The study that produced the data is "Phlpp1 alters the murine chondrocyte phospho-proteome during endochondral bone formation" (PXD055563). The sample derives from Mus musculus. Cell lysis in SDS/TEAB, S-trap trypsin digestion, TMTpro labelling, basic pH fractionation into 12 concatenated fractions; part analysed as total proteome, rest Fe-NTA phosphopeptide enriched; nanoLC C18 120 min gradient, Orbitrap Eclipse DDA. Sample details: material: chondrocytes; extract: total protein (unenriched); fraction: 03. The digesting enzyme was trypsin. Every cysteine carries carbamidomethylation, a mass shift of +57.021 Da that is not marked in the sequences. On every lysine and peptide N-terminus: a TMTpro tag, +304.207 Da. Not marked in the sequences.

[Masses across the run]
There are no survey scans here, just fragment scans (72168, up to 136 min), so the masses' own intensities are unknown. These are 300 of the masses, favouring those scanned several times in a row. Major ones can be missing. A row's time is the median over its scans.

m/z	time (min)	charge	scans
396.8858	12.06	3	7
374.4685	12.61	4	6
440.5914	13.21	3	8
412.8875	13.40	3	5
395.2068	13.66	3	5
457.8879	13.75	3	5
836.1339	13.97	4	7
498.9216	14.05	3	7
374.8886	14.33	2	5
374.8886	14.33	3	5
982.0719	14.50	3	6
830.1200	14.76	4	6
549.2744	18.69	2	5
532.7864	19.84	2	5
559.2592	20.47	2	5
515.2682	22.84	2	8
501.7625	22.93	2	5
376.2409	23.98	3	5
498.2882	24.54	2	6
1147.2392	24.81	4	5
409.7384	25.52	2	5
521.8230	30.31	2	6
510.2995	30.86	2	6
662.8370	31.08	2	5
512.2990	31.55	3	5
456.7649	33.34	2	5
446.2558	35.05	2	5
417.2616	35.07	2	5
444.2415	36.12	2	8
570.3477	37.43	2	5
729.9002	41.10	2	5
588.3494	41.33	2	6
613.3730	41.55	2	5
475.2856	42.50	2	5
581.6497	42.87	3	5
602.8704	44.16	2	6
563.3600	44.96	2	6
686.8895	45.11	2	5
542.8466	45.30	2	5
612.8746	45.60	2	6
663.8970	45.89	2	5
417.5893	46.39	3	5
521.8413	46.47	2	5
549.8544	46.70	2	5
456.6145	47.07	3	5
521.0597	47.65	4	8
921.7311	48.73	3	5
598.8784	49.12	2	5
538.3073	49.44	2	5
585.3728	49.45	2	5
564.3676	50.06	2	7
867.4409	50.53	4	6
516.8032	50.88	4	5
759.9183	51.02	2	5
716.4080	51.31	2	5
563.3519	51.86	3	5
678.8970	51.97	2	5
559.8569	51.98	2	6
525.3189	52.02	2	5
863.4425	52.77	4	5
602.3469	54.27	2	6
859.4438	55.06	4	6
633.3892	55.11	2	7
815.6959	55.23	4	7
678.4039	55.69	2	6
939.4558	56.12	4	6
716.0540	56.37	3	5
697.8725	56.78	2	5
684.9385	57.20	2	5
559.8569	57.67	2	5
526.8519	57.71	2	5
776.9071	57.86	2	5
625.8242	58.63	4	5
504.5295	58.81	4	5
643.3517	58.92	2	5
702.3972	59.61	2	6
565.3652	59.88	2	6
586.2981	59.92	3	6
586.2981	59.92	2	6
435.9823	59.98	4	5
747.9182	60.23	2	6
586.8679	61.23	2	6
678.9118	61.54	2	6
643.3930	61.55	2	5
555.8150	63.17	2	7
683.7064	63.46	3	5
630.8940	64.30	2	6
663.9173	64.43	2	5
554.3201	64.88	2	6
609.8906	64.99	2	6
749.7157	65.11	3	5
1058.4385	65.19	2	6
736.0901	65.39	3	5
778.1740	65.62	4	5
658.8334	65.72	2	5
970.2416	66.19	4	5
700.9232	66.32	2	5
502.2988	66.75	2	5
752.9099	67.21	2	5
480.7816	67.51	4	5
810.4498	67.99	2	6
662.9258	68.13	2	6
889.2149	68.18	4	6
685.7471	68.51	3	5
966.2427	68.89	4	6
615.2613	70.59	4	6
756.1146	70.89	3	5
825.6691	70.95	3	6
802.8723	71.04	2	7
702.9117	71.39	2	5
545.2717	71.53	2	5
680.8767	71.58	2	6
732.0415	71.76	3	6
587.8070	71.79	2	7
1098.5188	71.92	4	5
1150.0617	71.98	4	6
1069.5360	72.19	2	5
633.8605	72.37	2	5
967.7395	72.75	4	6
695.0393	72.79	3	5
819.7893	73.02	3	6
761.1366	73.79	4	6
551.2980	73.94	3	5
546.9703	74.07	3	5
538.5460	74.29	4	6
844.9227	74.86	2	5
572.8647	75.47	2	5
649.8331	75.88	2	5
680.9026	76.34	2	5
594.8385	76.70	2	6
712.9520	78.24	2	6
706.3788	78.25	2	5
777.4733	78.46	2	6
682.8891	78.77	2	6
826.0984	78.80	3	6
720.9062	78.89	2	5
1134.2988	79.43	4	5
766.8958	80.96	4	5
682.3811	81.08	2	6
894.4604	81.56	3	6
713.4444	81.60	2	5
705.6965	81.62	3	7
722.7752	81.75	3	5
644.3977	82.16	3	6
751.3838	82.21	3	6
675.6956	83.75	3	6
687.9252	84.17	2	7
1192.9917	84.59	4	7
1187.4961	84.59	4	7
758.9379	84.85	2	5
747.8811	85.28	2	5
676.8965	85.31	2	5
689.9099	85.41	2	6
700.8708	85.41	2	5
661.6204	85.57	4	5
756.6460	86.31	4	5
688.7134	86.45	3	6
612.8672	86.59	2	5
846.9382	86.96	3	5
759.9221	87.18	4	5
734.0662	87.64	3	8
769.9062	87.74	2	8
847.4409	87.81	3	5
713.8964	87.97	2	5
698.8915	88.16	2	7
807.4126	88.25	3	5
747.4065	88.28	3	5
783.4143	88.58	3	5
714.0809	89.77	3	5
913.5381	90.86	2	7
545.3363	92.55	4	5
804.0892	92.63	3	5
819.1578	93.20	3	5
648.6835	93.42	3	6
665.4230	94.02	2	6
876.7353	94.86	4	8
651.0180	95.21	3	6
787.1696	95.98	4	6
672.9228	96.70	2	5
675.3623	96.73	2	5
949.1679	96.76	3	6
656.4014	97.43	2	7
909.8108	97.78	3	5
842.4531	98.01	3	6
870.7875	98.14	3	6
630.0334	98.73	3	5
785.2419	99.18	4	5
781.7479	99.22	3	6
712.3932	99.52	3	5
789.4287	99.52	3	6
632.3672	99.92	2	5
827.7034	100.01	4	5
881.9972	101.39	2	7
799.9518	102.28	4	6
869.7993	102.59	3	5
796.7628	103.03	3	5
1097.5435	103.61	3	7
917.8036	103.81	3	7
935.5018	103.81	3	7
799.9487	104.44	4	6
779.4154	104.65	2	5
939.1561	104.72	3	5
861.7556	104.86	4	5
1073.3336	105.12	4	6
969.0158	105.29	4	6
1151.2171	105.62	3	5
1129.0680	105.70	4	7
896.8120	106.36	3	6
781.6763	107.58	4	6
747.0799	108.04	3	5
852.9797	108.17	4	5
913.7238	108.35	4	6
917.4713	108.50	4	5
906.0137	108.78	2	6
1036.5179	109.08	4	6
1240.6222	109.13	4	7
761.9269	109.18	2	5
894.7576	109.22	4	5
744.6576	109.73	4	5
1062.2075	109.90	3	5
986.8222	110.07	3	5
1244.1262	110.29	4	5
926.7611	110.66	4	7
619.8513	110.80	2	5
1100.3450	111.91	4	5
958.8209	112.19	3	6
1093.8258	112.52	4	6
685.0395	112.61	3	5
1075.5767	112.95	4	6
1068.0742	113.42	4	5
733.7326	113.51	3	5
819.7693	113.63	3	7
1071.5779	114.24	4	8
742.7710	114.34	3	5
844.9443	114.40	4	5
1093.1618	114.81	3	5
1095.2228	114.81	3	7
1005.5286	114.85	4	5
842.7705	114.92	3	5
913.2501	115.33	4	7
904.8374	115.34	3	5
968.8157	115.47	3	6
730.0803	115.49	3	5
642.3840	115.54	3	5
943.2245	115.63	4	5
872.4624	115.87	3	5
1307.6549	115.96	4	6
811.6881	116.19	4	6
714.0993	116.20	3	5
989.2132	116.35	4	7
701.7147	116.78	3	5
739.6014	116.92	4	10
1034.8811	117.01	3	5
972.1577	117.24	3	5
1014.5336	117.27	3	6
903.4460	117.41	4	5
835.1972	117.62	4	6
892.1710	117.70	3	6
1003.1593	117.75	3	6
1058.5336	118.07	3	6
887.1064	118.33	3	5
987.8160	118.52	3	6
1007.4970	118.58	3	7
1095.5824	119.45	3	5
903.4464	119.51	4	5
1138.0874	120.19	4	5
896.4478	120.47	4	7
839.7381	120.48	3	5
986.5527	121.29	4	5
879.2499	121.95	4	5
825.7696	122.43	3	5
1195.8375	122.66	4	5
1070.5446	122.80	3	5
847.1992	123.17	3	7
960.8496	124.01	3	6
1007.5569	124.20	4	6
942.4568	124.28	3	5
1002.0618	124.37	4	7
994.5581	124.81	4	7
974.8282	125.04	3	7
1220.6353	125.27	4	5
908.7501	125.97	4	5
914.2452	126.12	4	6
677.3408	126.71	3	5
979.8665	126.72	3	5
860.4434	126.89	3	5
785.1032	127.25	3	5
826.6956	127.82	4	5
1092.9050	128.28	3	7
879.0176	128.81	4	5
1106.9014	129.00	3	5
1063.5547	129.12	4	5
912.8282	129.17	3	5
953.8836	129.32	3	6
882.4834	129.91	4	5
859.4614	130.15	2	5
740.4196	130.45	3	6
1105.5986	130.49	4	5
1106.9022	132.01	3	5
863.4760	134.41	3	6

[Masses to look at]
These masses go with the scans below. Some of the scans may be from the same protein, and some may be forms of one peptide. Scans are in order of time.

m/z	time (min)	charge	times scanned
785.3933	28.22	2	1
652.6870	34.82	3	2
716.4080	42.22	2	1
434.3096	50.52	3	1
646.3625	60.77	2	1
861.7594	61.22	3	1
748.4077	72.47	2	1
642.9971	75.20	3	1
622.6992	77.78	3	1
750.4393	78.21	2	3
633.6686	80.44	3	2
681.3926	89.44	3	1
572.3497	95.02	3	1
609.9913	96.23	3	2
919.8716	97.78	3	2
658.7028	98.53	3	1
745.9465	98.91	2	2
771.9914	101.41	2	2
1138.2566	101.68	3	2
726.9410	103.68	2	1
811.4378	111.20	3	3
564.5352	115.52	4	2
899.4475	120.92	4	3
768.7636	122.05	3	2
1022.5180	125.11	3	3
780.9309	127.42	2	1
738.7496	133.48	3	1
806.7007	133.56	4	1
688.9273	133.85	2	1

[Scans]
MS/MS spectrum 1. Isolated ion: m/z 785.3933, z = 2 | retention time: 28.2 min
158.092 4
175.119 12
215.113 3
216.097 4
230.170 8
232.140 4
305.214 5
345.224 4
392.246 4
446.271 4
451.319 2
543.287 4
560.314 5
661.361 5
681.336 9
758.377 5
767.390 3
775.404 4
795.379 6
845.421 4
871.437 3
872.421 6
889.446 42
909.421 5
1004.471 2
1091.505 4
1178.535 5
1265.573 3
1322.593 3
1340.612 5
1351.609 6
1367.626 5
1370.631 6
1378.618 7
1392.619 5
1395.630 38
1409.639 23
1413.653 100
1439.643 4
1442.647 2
Annotation:
mz,ion
175.119,y1
232.140,y2
345.224,y3
446.271,y4
560.314,y5
661.361,y6
775.404,y7
889.446,y8
1004.471,y9
1091.505,y10
1178.535,y11
392.246,b1
681.336,b4
795.379,b5
909.421,b6
158.092,y1-NH3
215.113,y2-NH3
543.287,y5-NH3
758.377,y7-NH3
871.437,y8-H2O
872.421,y8-NH3
305.214,tag ion
Assignment: SSSDNNTNTLGR [firm]

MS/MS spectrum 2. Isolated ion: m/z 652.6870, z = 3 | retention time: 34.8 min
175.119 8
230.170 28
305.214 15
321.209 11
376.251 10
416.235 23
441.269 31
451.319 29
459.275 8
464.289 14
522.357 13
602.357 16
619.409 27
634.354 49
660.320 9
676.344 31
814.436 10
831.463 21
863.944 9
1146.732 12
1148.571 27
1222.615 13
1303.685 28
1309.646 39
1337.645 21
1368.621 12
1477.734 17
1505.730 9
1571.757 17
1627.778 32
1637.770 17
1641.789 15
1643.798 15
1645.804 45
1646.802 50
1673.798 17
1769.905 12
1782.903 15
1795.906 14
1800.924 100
Annotation:
mz,ion
451.319,y1
522.357,y2
619.409,y3
376.251,b1
831.463,b5
416.235,b5^2+
1337.645,b10
1505.730,b12
1222.615,y9-H2O
602.357,b3-NH3
814.436,b5-NH3
660.320,b10-H2O^2+
1309.646,a10
1477.734,a12
305.214,tag ion
Assignment: ASRPDATCSSPAK [good]

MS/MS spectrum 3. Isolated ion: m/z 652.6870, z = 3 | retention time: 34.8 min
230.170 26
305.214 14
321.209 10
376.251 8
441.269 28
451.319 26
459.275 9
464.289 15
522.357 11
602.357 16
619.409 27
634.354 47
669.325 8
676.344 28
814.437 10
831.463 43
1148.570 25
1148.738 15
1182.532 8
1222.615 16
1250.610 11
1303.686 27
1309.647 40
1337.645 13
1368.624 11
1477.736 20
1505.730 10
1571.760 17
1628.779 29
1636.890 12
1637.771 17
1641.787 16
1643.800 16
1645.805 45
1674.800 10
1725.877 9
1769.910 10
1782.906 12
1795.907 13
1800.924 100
Same precursor as scan 2 and at about the same time. Shared peaks include that scan's b1, b5, b10, b12, y1, y2 and y3.
Annotation:
mz,ion
451.319,y1
522.357,y2
619.409,y3
376.251,b1
831.463,b5
1250.610,b9
1337.645,b10
669.325,b10^2+
1505.730,b12
1222.615,y9-H2O
602.357,b3-NH3
814.437,b5-NH3
1309.647,a10
1477.736,a12
305.214,tag ion
Assignment: ASRPDATCSSPAK [firm]

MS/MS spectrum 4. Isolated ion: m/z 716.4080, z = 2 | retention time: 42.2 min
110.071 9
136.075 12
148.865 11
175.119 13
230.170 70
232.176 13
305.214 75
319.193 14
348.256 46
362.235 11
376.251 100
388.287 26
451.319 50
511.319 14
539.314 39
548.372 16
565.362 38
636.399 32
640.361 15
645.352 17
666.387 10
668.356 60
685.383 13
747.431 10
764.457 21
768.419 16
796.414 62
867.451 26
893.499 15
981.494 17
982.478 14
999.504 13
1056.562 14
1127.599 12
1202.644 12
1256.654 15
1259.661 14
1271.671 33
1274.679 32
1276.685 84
Annotation:
mz,ion
451.319,y1
565.362,y2
636.399,y3
764.457,y4
893.499,y5
1056.562,y6
376.251,b1
539.314,b2
668.356,b3
796.414,b4
867.451,b5
981.494,b6
747.431,y4-NH3
348.256,a1
511.319,a2
640.361,a3
768.419,a4
136.075,Y immonium
305.214,tag ion
Assignment: AYEQANK [firm]

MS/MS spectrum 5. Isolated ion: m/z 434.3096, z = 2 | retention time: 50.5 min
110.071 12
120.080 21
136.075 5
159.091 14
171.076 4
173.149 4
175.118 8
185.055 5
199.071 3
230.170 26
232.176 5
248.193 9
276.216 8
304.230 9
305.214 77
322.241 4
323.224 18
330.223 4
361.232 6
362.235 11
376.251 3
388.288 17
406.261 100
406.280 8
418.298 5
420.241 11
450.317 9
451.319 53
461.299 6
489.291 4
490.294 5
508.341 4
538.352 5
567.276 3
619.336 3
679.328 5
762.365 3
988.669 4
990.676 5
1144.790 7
Annotation: no ion series assigned
Assignment: no peptide assigned

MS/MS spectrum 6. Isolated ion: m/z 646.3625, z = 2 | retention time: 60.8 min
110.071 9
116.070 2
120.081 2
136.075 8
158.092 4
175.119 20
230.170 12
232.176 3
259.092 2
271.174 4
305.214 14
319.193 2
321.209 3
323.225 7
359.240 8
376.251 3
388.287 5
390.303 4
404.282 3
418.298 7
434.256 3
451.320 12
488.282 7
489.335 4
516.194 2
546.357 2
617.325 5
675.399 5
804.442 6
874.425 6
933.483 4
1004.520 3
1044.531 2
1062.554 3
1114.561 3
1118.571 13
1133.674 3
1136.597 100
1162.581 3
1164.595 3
Annotation:
mz,ion
175.119,y1
359.240,y3
488.282,y4
617.325,y5
874.425,y8
418.298,b1
489.335,b2
546.357,b3
675.399,b4
804.442,b5
933.483,b6
1004.520,b7
158.092,y1-NH3
271.174,y2-NH3
390.303,a1
305.214,tag ion
Assignment: LAGEEEALR [firm]

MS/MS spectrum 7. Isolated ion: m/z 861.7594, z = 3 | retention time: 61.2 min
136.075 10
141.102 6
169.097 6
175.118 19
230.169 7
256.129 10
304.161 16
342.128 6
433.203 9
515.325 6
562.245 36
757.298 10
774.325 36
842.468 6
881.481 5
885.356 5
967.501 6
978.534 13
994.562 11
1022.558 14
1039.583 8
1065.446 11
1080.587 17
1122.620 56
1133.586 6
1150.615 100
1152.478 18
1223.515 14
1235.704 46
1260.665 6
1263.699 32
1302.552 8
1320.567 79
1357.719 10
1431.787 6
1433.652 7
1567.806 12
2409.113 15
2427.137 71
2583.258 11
Annotation:
mz,ion
175.118,y1
304.161,y2
433.203,y3
562.245,y4
774.325,y6
1065.446,y8
1152.478,y9
1223.515,y10
1320.567,y11
1433.652,y12
1022.558,b6
1150.615,b7
1263.699,b8
1431.787,b10
757.298,y6-NH3
885.356,y7-NH3
1302.552,y11-H2O
515.325,b2-NH3
842.468,b5-NH3
1133.586,b7-NH3
994.562,a6
1122.620,a7
1235.704,a8
2583.258,prec
141.102,int PA-CO
169.097,int PA
256.129,int PAS
342.128,int PDE
136.075,Y immonium
Assignment: ARPETYQIPASYQPDEEER [firm]

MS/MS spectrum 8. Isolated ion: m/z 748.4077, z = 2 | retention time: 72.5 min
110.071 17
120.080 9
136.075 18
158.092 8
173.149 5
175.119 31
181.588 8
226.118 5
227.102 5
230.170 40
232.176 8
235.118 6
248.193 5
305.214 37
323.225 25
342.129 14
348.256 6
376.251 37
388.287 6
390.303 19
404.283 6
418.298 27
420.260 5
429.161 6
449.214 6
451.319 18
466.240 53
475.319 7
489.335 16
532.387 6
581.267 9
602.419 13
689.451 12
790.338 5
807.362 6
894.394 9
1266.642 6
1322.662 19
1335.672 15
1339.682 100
Annotation:
mz,ion
175.119,y1
466.240,y3
581.267,y4
807.362,y6
894.394,y7
376.251,b1
489.335,b2
602.419,b3
689.451,b4
158.092,y1-NH3
449.214,y3-NH3
790.338,y6-NH3
348.256,a1
342.129,int PED
429.161,int SPED
136.075,Y immonium
305.214,tag ion
Assignment: ALLSPEDYQR [firm]

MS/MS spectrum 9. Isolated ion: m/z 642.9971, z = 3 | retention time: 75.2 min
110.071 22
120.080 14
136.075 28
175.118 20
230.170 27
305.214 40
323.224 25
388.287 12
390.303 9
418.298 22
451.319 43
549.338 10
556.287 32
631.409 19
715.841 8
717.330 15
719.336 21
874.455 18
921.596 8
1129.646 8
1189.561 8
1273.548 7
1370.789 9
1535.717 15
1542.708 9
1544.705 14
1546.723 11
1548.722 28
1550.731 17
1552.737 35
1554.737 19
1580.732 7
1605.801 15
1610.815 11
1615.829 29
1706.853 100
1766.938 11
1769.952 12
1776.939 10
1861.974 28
Annotation:
mz,ion
451.319,y1
874.455,y5
418.298,b1
549.338,b2
390.303,a1
305.214,tag ion
Assignment: LMIEM(ox)DGTENK + a sodium ion in place of a proton (+21.982 Da) (site open) [tentative]

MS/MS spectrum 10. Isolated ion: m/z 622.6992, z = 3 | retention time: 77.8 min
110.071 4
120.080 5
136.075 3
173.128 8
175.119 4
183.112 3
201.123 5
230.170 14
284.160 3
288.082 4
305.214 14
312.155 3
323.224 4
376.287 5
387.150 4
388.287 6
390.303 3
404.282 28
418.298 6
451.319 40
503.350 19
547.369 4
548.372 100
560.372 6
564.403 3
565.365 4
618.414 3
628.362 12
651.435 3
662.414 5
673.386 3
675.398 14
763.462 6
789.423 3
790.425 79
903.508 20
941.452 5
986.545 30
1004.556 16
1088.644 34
Annotation:
mz,ion
451.319,y1
548.372,y2
662.414,y3
763.462,y4
404.282,b1
503.350,b2
560.372,b3
675.398,b4
790.425,b5
903.508,b6
1004.556,b7
986.545,b7-H2O
376.287,a1
173.128,int TV-CO
183.112,int TV-H2O
201.123,int TV
288.082,int GDD
387.150,int VGDD
305.214,tag ion
Assignment: VVGDDLTVTNPK [firm]

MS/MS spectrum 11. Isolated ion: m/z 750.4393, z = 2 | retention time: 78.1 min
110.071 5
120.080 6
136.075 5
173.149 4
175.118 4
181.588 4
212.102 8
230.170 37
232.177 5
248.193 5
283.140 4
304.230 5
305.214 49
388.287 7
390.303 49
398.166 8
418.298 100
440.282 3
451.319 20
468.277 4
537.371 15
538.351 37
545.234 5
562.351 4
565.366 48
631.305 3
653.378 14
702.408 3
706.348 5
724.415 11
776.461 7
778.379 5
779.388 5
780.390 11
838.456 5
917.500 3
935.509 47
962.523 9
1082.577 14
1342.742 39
Annotation:
mz,ion
451.319,y1
538.351,y2
653.378,y3
724.415,y4
838.456,y5
935.509,y6
1082.577,y7
418.298,b1
565.366,b2
776.461,b4
962.523,b6
917.500,y6-H2O
390.303,a1
537.371,a2
212.102,int PN
283.140,int PNA
398.166,int PNAD
120.080,F immonium
305.214,tag ion
Assignment: LFPNADSK [firm]

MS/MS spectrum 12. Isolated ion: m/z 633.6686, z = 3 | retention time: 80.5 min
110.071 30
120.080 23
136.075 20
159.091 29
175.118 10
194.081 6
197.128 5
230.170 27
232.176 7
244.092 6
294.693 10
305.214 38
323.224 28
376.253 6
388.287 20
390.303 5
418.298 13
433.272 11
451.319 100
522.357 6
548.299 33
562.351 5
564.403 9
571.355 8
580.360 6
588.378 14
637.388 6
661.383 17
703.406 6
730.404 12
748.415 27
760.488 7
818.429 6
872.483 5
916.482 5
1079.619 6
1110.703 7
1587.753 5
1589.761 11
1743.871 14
Annotation:
mz,ion
451.319,y1
588.378,y2
294.693,y2^2+
703.406,y3
818.429,y4
433.272,b1
548.299,b2
661.383,b3
748.415,b4
571.355,y2-NH3
730.404,b4-H2O
916.482,b5-H2O
110.071,H immonium
120.080,F immonium
159.091,W immonium
305.214,tag ion
Assignment: QDISWFDDHK [firm]

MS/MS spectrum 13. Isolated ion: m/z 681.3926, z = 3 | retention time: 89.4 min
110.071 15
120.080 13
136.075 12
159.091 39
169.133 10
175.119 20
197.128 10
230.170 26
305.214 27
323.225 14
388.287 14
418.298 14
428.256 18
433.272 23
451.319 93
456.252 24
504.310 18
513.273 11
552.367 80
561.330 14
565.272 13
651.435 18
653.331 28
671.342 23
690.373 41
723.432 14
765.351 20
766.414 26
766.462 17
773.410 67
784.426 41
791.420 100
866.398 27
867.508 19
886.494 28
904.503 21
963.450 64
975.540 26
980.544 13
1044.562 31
Annotation:
mz,ion
451.319,y1
552.367,y2
651.435,y3
766.462,y4
867.508,y5
433.272,b1
504.310,b2
561.330,b3
690.373,b4
791.420,b5
904.503,b6
975.540,b7
773.410,b5-H2O
886.494,b6-H2O
1044.562,b8-H2O
305.214,tag ion
Assignment: QAGETIASLTDVTK [firm]

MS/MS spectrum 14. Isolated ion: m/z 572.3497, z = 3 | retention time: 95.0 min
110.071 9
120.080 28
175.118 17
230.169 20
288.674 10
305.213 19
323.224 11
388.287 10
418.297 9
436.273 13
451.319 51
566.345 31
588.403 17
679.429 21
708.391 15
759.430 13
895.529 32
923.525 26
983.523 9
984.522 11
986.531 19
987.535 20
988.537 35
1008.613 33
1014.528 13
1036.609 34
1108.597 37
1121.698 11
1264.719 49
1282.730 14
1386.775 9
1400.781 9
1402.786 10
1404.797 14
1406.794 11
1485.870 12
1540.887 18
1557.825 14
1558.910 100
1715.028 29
Annotation:
mz,ion
451.319,y1
566.345,y2
679.429,y3
288.674,b2^2+
923.525,b5
1036.609,b6
1264.719,b8
759.430,b4-NH3
895.529,a5
1008.613,a6
1715.028,prec
120.080,F immonium
305.213,tag ion
Assignment: RDLSFLLDK [firm]

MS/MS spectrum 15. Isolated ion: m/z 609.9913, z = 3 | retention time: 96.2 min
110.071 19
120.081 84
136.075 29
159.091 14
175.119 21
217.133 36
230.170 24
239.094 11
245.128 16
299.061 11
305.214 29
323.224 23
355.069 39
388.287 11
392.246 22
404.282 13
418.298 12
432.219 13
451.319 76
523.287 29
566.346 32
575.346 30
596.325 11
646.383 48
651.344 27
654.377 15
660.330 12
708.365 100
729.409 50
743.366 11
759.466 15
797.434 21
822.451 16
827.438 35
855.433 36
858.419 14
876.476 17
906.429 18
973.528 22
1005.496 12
Annotation:
mz,ion
451.319,y1
566.346,y2
729.409,y3
876.476,y4
973.528,y5
392.246,b1
523.287,b2
651.344,b3
708.365,b4
855.433,b5
827.438,a5
217.133,int FP-CO
245.128,int FP
120.081,F immonium
136.075,Y immonium
305.214,tag ion
Assignment: SMQGFPFYDK [good]

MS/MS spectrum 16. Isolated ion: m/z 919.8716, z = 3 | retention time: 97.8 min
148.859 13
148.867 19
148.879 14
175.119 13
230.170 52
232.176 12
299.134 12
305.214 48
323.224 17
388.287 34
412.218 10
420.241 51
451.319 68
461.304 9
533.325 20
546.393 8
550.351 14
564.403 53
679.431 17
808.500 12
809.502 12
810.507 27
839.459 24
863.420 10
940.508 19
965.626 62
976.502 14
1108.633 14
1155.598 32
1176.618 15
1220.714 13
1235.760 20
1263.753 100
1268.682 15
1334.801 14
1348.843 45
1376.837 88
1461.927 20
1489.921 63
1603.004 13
Annotation:
mz,ion
451.319,y1
564.403,y2
679.431,y3
839.459,y4
940.508,y5
1155.598,y7
1268.682,y8
420.241,b1
533.325,b2
965.626,b3
1263.753,b6
1376.837,b7
1489.921,b8
1603.004,b9
546.393,y2-H2O
1235.760,a6
1348.843,a7
1461.927,a8
299.134,int PSN
412.218,int PSNL
305.214,tag ion
Assignment: DLKPSNLLLNTTCDLK [fair] or DLKPSNLLINTTCDLK [speculative]
These differ only by I and L, which have the same mass.

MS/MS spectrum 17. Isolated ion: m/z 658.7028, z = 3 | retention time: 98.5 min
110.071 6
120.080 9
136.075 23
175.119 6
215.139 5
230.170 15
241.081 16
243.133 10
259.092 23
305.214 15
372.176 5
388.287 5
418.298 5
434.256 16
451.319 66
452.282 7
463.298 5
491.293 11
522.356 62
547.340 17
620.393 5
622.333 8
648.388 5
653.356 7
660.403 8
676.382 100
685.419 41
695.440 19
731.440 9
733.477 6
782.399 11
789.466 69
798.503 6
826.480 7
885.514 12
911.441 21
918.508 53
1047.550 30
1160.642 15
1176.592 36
Annotation:
mz,ion
451.319,y1
522.356,y2
685.419,y3
798.503,y4
434.256,b1
547.340,b2
676.382,b3
789.466,b4
918.508,b5
1047.550,b6
1176.592,b7
648.388,a3
215.139,int LE-CO
241.081,int EE-H2O
243.133,int LE
259.092,int EE
372.176,int ELE
136.075,Y immonium
305.214,tag ion
Assignment: ELELEEELYAK [firm]

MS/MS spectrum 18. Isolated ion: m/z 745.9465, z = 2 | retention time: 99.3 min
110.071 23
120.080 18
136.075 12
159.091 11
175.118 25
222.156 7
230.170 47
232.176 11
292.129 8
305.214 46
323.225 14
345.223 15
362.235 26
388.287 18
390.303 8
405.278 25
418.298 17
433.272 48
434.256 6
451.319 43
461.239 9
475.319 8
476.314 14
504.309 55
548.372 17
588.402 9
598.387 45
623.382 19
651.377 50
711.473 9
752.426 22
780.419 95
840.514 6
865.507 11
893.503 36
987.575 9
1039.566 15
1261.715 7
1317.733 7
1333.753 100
Annotation:
mz,ion
451.319,y1
598.387,y2
711.473,y3
840.514,y4
987.575,y5
362.235,b1
433.272,b2
504.309,b3
651.377,b4
780.419,b5
893.503,b6
405.278,a2
476.314,a3
623.382,a4
752.426,a5
865.507,a6
461.239,int AFEI
120.080,F immonium
305.214,tag ion
Assignment: GAAFEIFK [firm]

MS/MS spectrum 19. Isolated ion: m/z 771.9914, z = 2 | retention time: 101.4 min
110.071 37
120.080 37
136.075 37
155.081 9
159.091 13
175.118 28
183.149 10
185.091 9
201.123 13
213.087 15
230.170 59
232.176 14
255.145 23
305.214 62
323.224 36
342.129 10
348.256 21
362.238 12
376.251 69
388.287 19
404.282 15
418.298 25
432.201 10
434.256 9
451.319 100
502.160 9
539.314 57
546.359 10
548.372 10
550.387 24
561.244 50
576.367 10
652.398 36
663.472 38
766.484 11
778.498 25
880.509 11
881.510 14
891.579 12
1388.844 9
Annotation:
mz,ion
451.319,y1
663.472,y3
778.498,y4
891.579,y5
418.298,b1
652.398,b3
880.509,b5
136.075,Y immonium
305.214,tag ion
Assignment: LAYLDVIK [speculative] or LAYLVDIK [speculative]
The order of two neighbouring residues is in doubt.

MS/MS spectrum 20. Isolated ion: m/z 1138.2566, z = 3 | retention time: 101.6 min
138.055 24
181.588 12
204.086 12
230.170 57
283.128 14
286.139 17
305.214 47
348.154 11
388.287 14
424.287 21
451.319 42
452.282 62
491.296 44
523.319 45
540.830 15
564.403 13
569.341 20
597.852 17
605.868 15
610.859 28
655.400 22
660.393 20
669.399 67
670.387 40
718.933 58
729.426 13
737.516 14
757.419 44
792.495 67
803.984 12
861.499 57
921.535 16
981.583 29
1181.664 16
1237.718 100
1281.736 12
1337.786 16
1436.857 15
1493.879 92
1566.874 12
Annotation:
mz,ion
451.319,y1
564.403,y2
792.495,y4
921.535,y5
452.282,b1
523.319,b2
670.387,b3
757.419,b4
424.287,a1
729.426,a4
305.214,tag ion
Assignment: FAFSPLSEEDEEDEQKEPMLK via the M+2 peak [good]

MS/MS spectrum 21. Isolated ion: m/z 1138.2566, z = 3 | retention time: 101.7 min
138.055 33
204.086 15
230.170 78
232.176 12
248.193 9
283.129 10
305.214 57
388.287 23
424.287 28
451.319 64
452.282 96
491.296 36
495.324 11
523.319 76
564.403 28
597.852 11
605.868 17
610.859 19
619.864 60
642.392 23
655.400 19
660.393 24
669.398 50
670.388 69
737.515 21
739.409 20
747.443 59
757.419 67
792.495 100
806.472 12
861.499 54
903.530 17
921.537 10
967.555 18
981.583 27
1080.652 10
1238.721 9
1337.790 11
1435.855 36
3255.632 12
Annotation:
mz,ion
451.319,y1
564.403,y2
792.495,y4
921.537,y5
452.282,b1
523.319,b2
670.388,b3
757.419,b4
967.555,b6
903.530,y5-H2O
739.409,b4-H2O
424.287,a1
495.324,a2
642.392,a3
305.214,tag ion
Assignment: FAFSPLSEEDEEDEQKEPMLK via the M+2 peak [good]

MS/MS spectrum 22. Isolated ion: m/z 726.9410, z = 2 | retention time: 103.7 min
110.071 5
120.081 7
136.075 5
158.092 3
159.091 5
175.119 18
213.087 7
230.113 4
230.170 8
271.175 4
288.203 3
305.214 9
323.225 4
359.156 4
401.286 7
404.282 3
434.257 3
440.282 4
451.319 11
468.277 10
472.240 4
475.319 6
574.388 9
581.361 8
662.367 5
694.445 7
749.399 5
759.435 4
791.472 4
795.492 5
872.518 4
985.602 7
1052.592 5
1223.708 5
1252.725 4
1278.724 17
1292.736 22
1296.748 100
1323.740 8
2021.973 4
Annotation:
mz,ion
175.119,y1
288.203,y2
401.286,y3
759.435,y6
872.518,y7
985.602,y8
468.277,b1
581.361,b2
694.445,b3
795.492,b4
1052.592,b6
158.092,y1-NH3
271.175,y2-NH3
440.282,a1
359.156,int TQE
472.240,int LTQE
136.075,Y immonium
305.214,tag ion
Assignment: YLLTQELLR [firm]

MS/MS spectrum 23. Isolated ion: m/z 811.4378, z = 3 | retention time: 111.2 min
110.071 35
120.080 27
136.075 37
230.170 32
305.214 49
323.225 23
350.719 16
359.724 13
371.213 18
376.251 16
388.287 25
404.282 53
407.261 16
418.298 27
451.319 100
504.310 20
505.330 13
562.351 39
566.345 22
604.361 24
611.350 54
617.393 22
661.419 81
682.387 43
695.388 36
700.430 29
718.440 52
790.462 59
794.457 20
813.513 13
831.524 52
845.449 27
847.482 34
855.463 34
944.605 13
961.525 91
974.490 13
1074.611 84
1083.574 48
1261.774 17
Annotation:
mz,ion
451.319,y1
611.350,y2
682.387,y3
845.449,y4
974.490,y5
404.282,b1
505.330,b2
562.351,b3
661.419,b4
790.462,b5
847.482,b6
961.525,b7
1074.611,b8
136.075,Y immonium
305.214,tag ion
Assignment: VTGVEGNLEALAEYACK [firm]

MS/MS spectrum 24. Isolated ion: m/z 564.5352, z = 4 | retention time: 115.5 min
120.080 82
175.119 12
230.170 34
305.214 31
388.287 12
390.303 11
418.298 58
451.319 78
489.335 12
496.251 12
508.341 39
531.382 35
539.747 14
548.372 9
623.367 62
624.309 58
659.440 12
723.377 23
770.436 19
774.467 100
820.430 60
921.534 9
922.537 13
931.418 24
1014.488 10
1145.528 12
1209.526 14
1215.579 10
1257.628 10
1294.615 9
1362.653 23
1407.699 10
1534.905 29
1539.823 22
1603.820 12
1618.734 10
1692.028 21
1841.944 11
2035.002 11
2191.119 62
Annotation:
mz,ion
175.119,y1
496.251,y4
624.309,y6
723.377,y7
820.430,y8
418.298,b1
489.335,b2
931.418,b5
1209.526,b7
1014.488,b6-CH4SO
1145.528,b7-CH4SO
390.303,a1
120.080,F immonium
305.214,tag ion
Assignment: LAM(ox)QEFMILPVGASSFR with a calcium ion in place of two protons (+37.947 Da) (unlocalised) [good]

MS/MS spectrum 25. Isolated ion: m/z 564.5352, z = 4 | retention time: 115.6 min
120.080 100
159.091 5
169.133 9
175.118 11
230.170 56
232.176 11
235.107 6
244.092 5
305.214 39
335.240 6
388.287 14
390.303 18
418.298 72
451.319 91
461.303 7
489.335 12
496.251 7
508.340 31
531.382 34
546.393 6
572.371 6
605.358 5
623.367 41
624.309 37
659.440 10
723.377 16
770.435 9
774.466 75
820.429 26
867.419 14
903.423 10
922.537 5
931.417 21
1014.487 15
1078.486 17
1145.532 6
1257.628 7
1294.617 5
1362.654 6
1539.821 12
Same precursor as scan 24 and at about the same time. Recurring here: that scan's b1, b2, b5, y1, y4, y6, y7 and y8.
Annotation:
mz,ion
175.118,y1
496.251,y4
624.309,y6
723.377,y7
820.429,y8
418.298,b1
489.335,b2
931.417,b5
1078.486,b6
572.371,b3-CH4SO
867.419,b5-CH4SO
1014.487,b6-CH4SO
1145.532,b7-CH4SO
390.303,a1
903.423,a5
120.080,F immonium
305.214,tag ion
Assignment: LAM(ox)QEFMILPVGASSFR + a calcium ion in place of two protons (+37.947 Da) (site open) [good]

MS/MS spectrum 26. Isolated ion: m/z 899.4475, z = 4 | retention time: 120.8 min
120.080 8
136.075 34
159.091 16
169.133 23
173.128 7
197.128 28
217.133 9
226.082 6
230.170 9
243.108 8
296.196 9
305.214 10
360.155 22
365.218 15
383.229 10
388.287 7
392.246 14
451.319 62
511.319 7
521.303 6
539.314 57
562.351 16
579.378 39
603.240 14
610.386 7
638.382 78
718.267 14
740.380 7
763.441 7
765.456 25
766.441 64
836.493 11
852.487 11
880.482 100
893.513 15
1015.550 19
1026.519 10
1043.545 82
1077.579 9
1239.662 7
Annotation:
mz,ion
451.319,y1
579.378,y2
765.456,y3
383.229,y3^2+
836.493,y4
893.513,y5
392.246,b1
539.314,b2
638.382,b3
766.441,b4
880.482,b5
1043.545,b6
1239.662,b8
562.351,y2-NH3
521.303,b2-H2O
1026.519,b6-NH3
511.319,a2
610.386,a3
852.487,a5
1015.550,a6
169.133,int PV-CO
197.128,int PV
243.108,int QN
296.196,int PVV
360.155,int DPF
603.240,int PFDQD
718.267,int PFDQDD
120.080,F immonium
136.075,Y immonium
159.091,W immonium
305.214,tag ion
Assignment: SFVQNYPVVSIEDPFDQDDW(ox)GAWQK [tentative] or SFVQNYPVVSIEDP(ox)FDQDDWGAWQK [speculative]
The doubt is over which residue is modified.

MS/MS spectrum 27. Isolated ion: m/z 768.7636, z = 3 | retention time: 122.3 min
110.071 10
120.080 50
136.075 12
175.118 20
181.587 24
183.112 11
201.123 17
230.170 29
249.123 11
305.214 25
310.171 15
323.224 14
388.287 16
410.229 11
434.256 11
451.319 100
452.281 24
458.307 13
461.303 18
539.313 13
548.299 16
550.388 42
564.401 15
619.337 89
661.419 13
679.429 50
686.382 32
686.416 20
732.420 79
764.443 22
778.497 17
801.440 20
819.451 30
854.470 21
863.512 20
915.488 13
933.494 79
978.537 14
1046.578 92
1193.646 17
Annotation:
mz,ion
451.319,y1
550.388,y2
679.429,y3
778.497,y4
434.256,b1
548.299,b2
619.337,b3
732.420,b4
819.451,b5
933.494,b6
1046.578,b7
1193.646,b8
661.419,y3-H2O
801.440,b5-H2O
915.488,b6-H2O
183.112,int LS-H2O
201.123,int LS
249.123,int FT
120.080,F immonium
305.214,tag ion
Assignment: ENALSNLFTMTVEVK [firm]

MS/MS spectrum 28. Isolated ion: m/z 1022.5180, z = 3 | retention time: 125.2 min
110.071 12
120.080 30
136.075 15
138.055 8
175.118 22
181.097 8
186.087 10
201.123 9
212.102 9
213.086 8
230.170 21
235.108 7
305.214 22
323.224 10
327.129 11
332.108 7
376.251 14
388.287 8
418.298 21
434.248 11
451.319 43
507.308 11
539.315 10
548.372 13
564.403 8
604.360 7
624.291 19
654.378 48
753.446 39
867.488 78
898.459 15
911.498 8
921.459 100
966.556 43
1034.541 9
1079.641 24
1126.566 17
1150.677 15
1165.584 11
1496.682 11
Annotation:
mz,ion
175.118,y1
624.291,y5
921.459,y8
1034.541,y9
1165.584,y10
1496.682,y13
507.308,b2
654.378,b3
753.446,b4
867.488,b5
966.556,b6
1079.641,b7
1150.677,b8
186.087,int GQ
201.123,int TV
235.108,int FS
332.108,int SED
120.080,F immonium
305.214,tag ion
Assignment: TTFVNVIASGQFSEDMIPTVGFNMR [firm]

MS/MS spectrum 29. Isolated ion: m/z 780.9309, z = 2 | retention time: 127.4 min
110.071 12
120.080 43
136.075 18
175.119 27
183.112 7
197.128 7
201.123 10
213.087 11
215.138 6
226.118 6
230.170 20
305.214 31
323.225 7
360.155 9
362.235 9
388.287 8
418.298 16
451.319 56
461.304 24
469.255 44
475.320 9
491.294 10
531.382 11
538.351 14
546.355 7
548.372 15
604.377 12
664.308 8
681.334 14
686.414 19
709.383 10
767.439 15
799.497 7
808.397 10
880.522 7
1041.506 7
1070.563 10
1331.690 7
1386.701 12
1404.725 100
Annotation:
mz,ion
175.119,y1
469.255,y3
681.334,y5
1070.563,y8
491.294,b1
604.377,b2
767.439,b3
880.522,b4
664.308,y5-NH3
360.155,int PDF
120.080,F immonium
136.075,Y immonium
305.214,tag ion
Assignment: WLYLPDFFR [firm]

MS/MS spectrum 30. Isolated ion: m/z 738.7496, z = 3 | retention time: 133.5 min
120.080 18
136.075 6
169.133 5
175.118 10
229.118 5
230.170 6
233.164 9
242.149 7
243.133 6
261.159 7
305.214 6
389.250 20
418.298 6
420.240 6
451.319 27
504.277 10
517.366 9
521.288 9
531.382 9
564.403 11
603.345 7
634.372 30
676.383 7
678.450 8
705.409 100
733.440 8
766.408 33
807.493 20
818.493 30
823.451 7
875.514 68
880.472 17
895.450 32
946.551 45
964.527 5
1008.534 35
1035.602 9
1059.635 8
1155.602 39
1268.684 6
Annotation:
mz,ion
175.118,y1
389.250,y3
504.277,y4
603.345,y5
766.408,y6
895.450,y7
1008.534,y8
1155.602,y9
1268.684,y10
420.240,b1
521.288,b2
634.372,b3
705.409,b4
818.493,b5
875.514,b6
946.551,b7
1059.635,b8
229.118,int DL
233.164,int LF-CO
242.149,int ALG
243.133,int LE
261.159,int LF
120.080,F immonium
136.075,Y immonium
305.214,tag ion
Assignment: DTLALGALFLEYVDLTR [firm]

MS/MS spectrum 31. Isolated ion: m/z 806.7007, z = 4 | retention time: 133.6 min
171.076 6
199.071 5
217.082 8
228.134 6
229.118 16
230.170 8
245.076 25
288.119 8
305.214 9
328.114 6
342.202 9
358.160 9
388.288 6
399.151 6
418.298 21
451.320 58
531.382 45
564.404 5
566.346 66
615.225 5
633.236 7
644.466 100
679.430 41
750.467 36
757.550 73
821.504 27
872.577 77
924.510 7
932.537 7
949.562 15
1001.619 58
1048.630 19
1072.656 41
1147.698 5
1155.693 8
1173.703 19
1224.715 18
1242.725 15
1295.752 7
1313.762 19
Annotation:
mz,ion
451.320,y1
566.346,y2
679.430,y3
750.467,y4
821.504,y5
949.562,y6
1048.630,y7
1147.698,y8
418.298,b1
531.382,b2
644.466,b3
757.550,b4
872.577,b5
1001.619,b6
1072.656,b7
1173.703,b8
932.537,y6-NH3
1155.693,b8-H2O
1242.725,b9-H2O
1313.762,b10-H2O
199.071,int DT-H2O
217.082,int DT
228.134,int VQ
229.118,int LD
245.076,int DE
288.119,int SEA
342.202,int LLD
358.160,int LDE
305.214,tag ion
Assignment: ILLLDEATSALDTESEAVVQAALDK [firm]

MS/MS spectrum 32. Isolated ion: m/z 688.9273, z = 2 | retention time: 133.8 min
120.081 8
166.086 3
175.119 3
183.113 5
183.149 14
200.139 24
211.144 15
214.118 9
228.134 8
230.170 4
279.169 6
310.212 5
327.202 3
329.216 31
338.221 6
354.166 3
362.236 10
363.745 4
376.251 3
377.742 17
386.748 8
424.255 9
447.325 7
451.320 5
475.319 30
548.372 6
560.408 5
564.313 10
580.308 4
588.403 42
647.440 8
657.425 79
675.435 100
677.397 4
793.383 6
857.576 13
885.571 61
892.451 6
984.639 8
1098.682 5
Annotation:
mz,ion
166.086,y1
279.169,y2
362.236,b1
475.319,b2
588.403,b3
675.435,b4
885.571,b6
984.639,b7
1098.682,b8
657.425,b4-H2O
447.325,a2
560.408,a3
647.440,a4
857.576,a6
183.149,int PL-CO
200.139,int NL-CO
211.144,int PL
214.118,int VN
228.134,int NL
310.212,int PLV
327.202,int LVN
424.255,int PLVN
120.081,F immonium
Assignment: GLLSPLVNLF [firm]

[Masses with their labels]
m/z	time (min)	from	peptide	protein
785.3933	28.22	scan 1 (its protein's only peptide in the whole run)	SSSDNNTNTLGR	Hectd1 (rests on one peptide)
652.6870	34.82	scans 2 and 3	ASRPDATCSSPAK	Chad
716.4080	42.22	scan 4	AYEQANK	Fry
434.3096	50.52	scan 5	unassigned	-
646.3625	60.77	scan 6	LAGEEEALR	Rbck1
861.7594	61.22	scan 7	ARPETYQIPASYQPDEEER	Rbck1
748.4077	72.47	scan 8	ALLSPEDYQR	Rbck1
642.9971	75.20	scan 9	LMIEM(ox)DGTENK, carrying a sodium ion in place of a proton (+21.982 Da) at an undetermined site (only a guess)	Eno1, if the peptide is right
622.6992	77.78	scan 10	VVGDDLTVTNPK	Eno1
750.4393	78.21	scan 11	LFPNADSK	Mapk1
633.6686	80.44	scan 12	QDISWFDDHK	Abcb1b
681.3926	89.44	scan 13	QAGETIASLTDVTK	Ctnnal1
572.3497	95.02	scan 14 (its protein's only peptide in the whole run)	RDLSFLLDK	Phf2 (rests on one peptide)
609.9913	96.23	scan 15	SMQGFPFYDK	-
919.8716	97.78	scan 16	DLKPSNLLLNTTCDLK (I or L uncertain)	Mapk1 (or a close relative)
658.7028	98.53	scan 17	ELELEEELYAK	Piezo1
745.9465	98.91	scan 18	GAAFEIFK	Abcb1b
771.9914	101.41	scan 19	LAYLDVIK (only a guess)	-
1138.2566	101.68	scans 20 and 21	FAFSPLSEEDEEDEQKEPMLK via the M+2 peak	Tmem87a
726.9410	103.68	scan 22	YLLTQELLR	Piezo1
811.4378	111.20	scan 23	VTGVEGNLEALAEYACK	Ctnnal1
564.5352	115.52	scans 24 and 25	LAM(ox)QEFMILPVGASSFR with a calcium ion in place of two protons (+37.947 Da); the site is not settled	Eno1
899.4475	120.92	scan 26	SFVQNYPVVSIEDPFDQDDW(ox)GAWQK (only a guess)	Eno1, if the peptide is right
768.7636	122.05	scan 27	ENALSNLFTMTVEVK	Tmem87a
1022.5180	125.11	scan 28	TTFVNVIASGQFSEDMIPTVGFNMR	Arl8b
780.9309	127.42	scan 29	WLYLPDFFR	Piezo1
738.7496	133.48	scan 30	DTLALGALFLEYVDLTR	Fry
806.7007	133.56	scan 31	ILLLDEATSALDTESEAVVQAALDK	Abcb1b (or a close relative)
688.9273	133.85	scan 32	GLLSPLVNLF	Chad

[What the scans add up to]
- Scans 2, 3 and 32: 2 peptides of Chondroadherin (Chad, O55226). These scans cover residues 140-149 and 318-330 of its 358 residues.
- Scans 4 and 30: 2 peptides of Protein furry homolog (Fry, E9Q8I9). These scans cover residues 706-712 and 1057-1073 of its 3020 residues.
- Scans 6, 7 and 8: 3 peptides of RanBP-type and C3HC4-type zinc finger-containing protein 1 (Rbck1, Q9WUB0). These scans cover residues 217-235, 238-246 and 341-350 of its 508 residues.
- Scans 10, 24 and 25: 2 peptides of Alpha-enolase (Eno1, P17182). These scans cover residues 163-179 and 315-326 of its 434 residues. Scans 9 and 26 may belong here too.
- Scans 11 and 16: 2 peptides of Mitogen-activated protein kinase 1 (Mapk1, P63085). These scans cover residues 147-162 and 276-283 of its 358 residues. 1 of the peptides could also come from a close relative.
- Scans 12, 18 and 31: 3 peptides of ATP-dependent translocase ABCB1 (Abcb1b, P06795). These scans cover residues 359-366, 550-574 and 797-806 of its 1276 residues. 1 of the peptides could also come from a close relative.
- Scans 13 and 23: 2 peptides of Alpha-catulin (Ctnnal1, O88327). These scans cover residues 108-121 and 422-438 of its 731 residues.
- Scans 17, 22 and 29: 3 peptides of Piezo-type mechanosensitive ion channel component 1 (Piezo1, E2JF22). These scans cover residues 1079-1087, 1539-1547 and 2518-2528 of its 2547 residues.
- Scans 20, 21 and 27: 2 peptides of Transmembrane protein 87A (Tmem87a, Q8BXN9). These scans cover residues 199-213 and 469-489 of its 555 residues.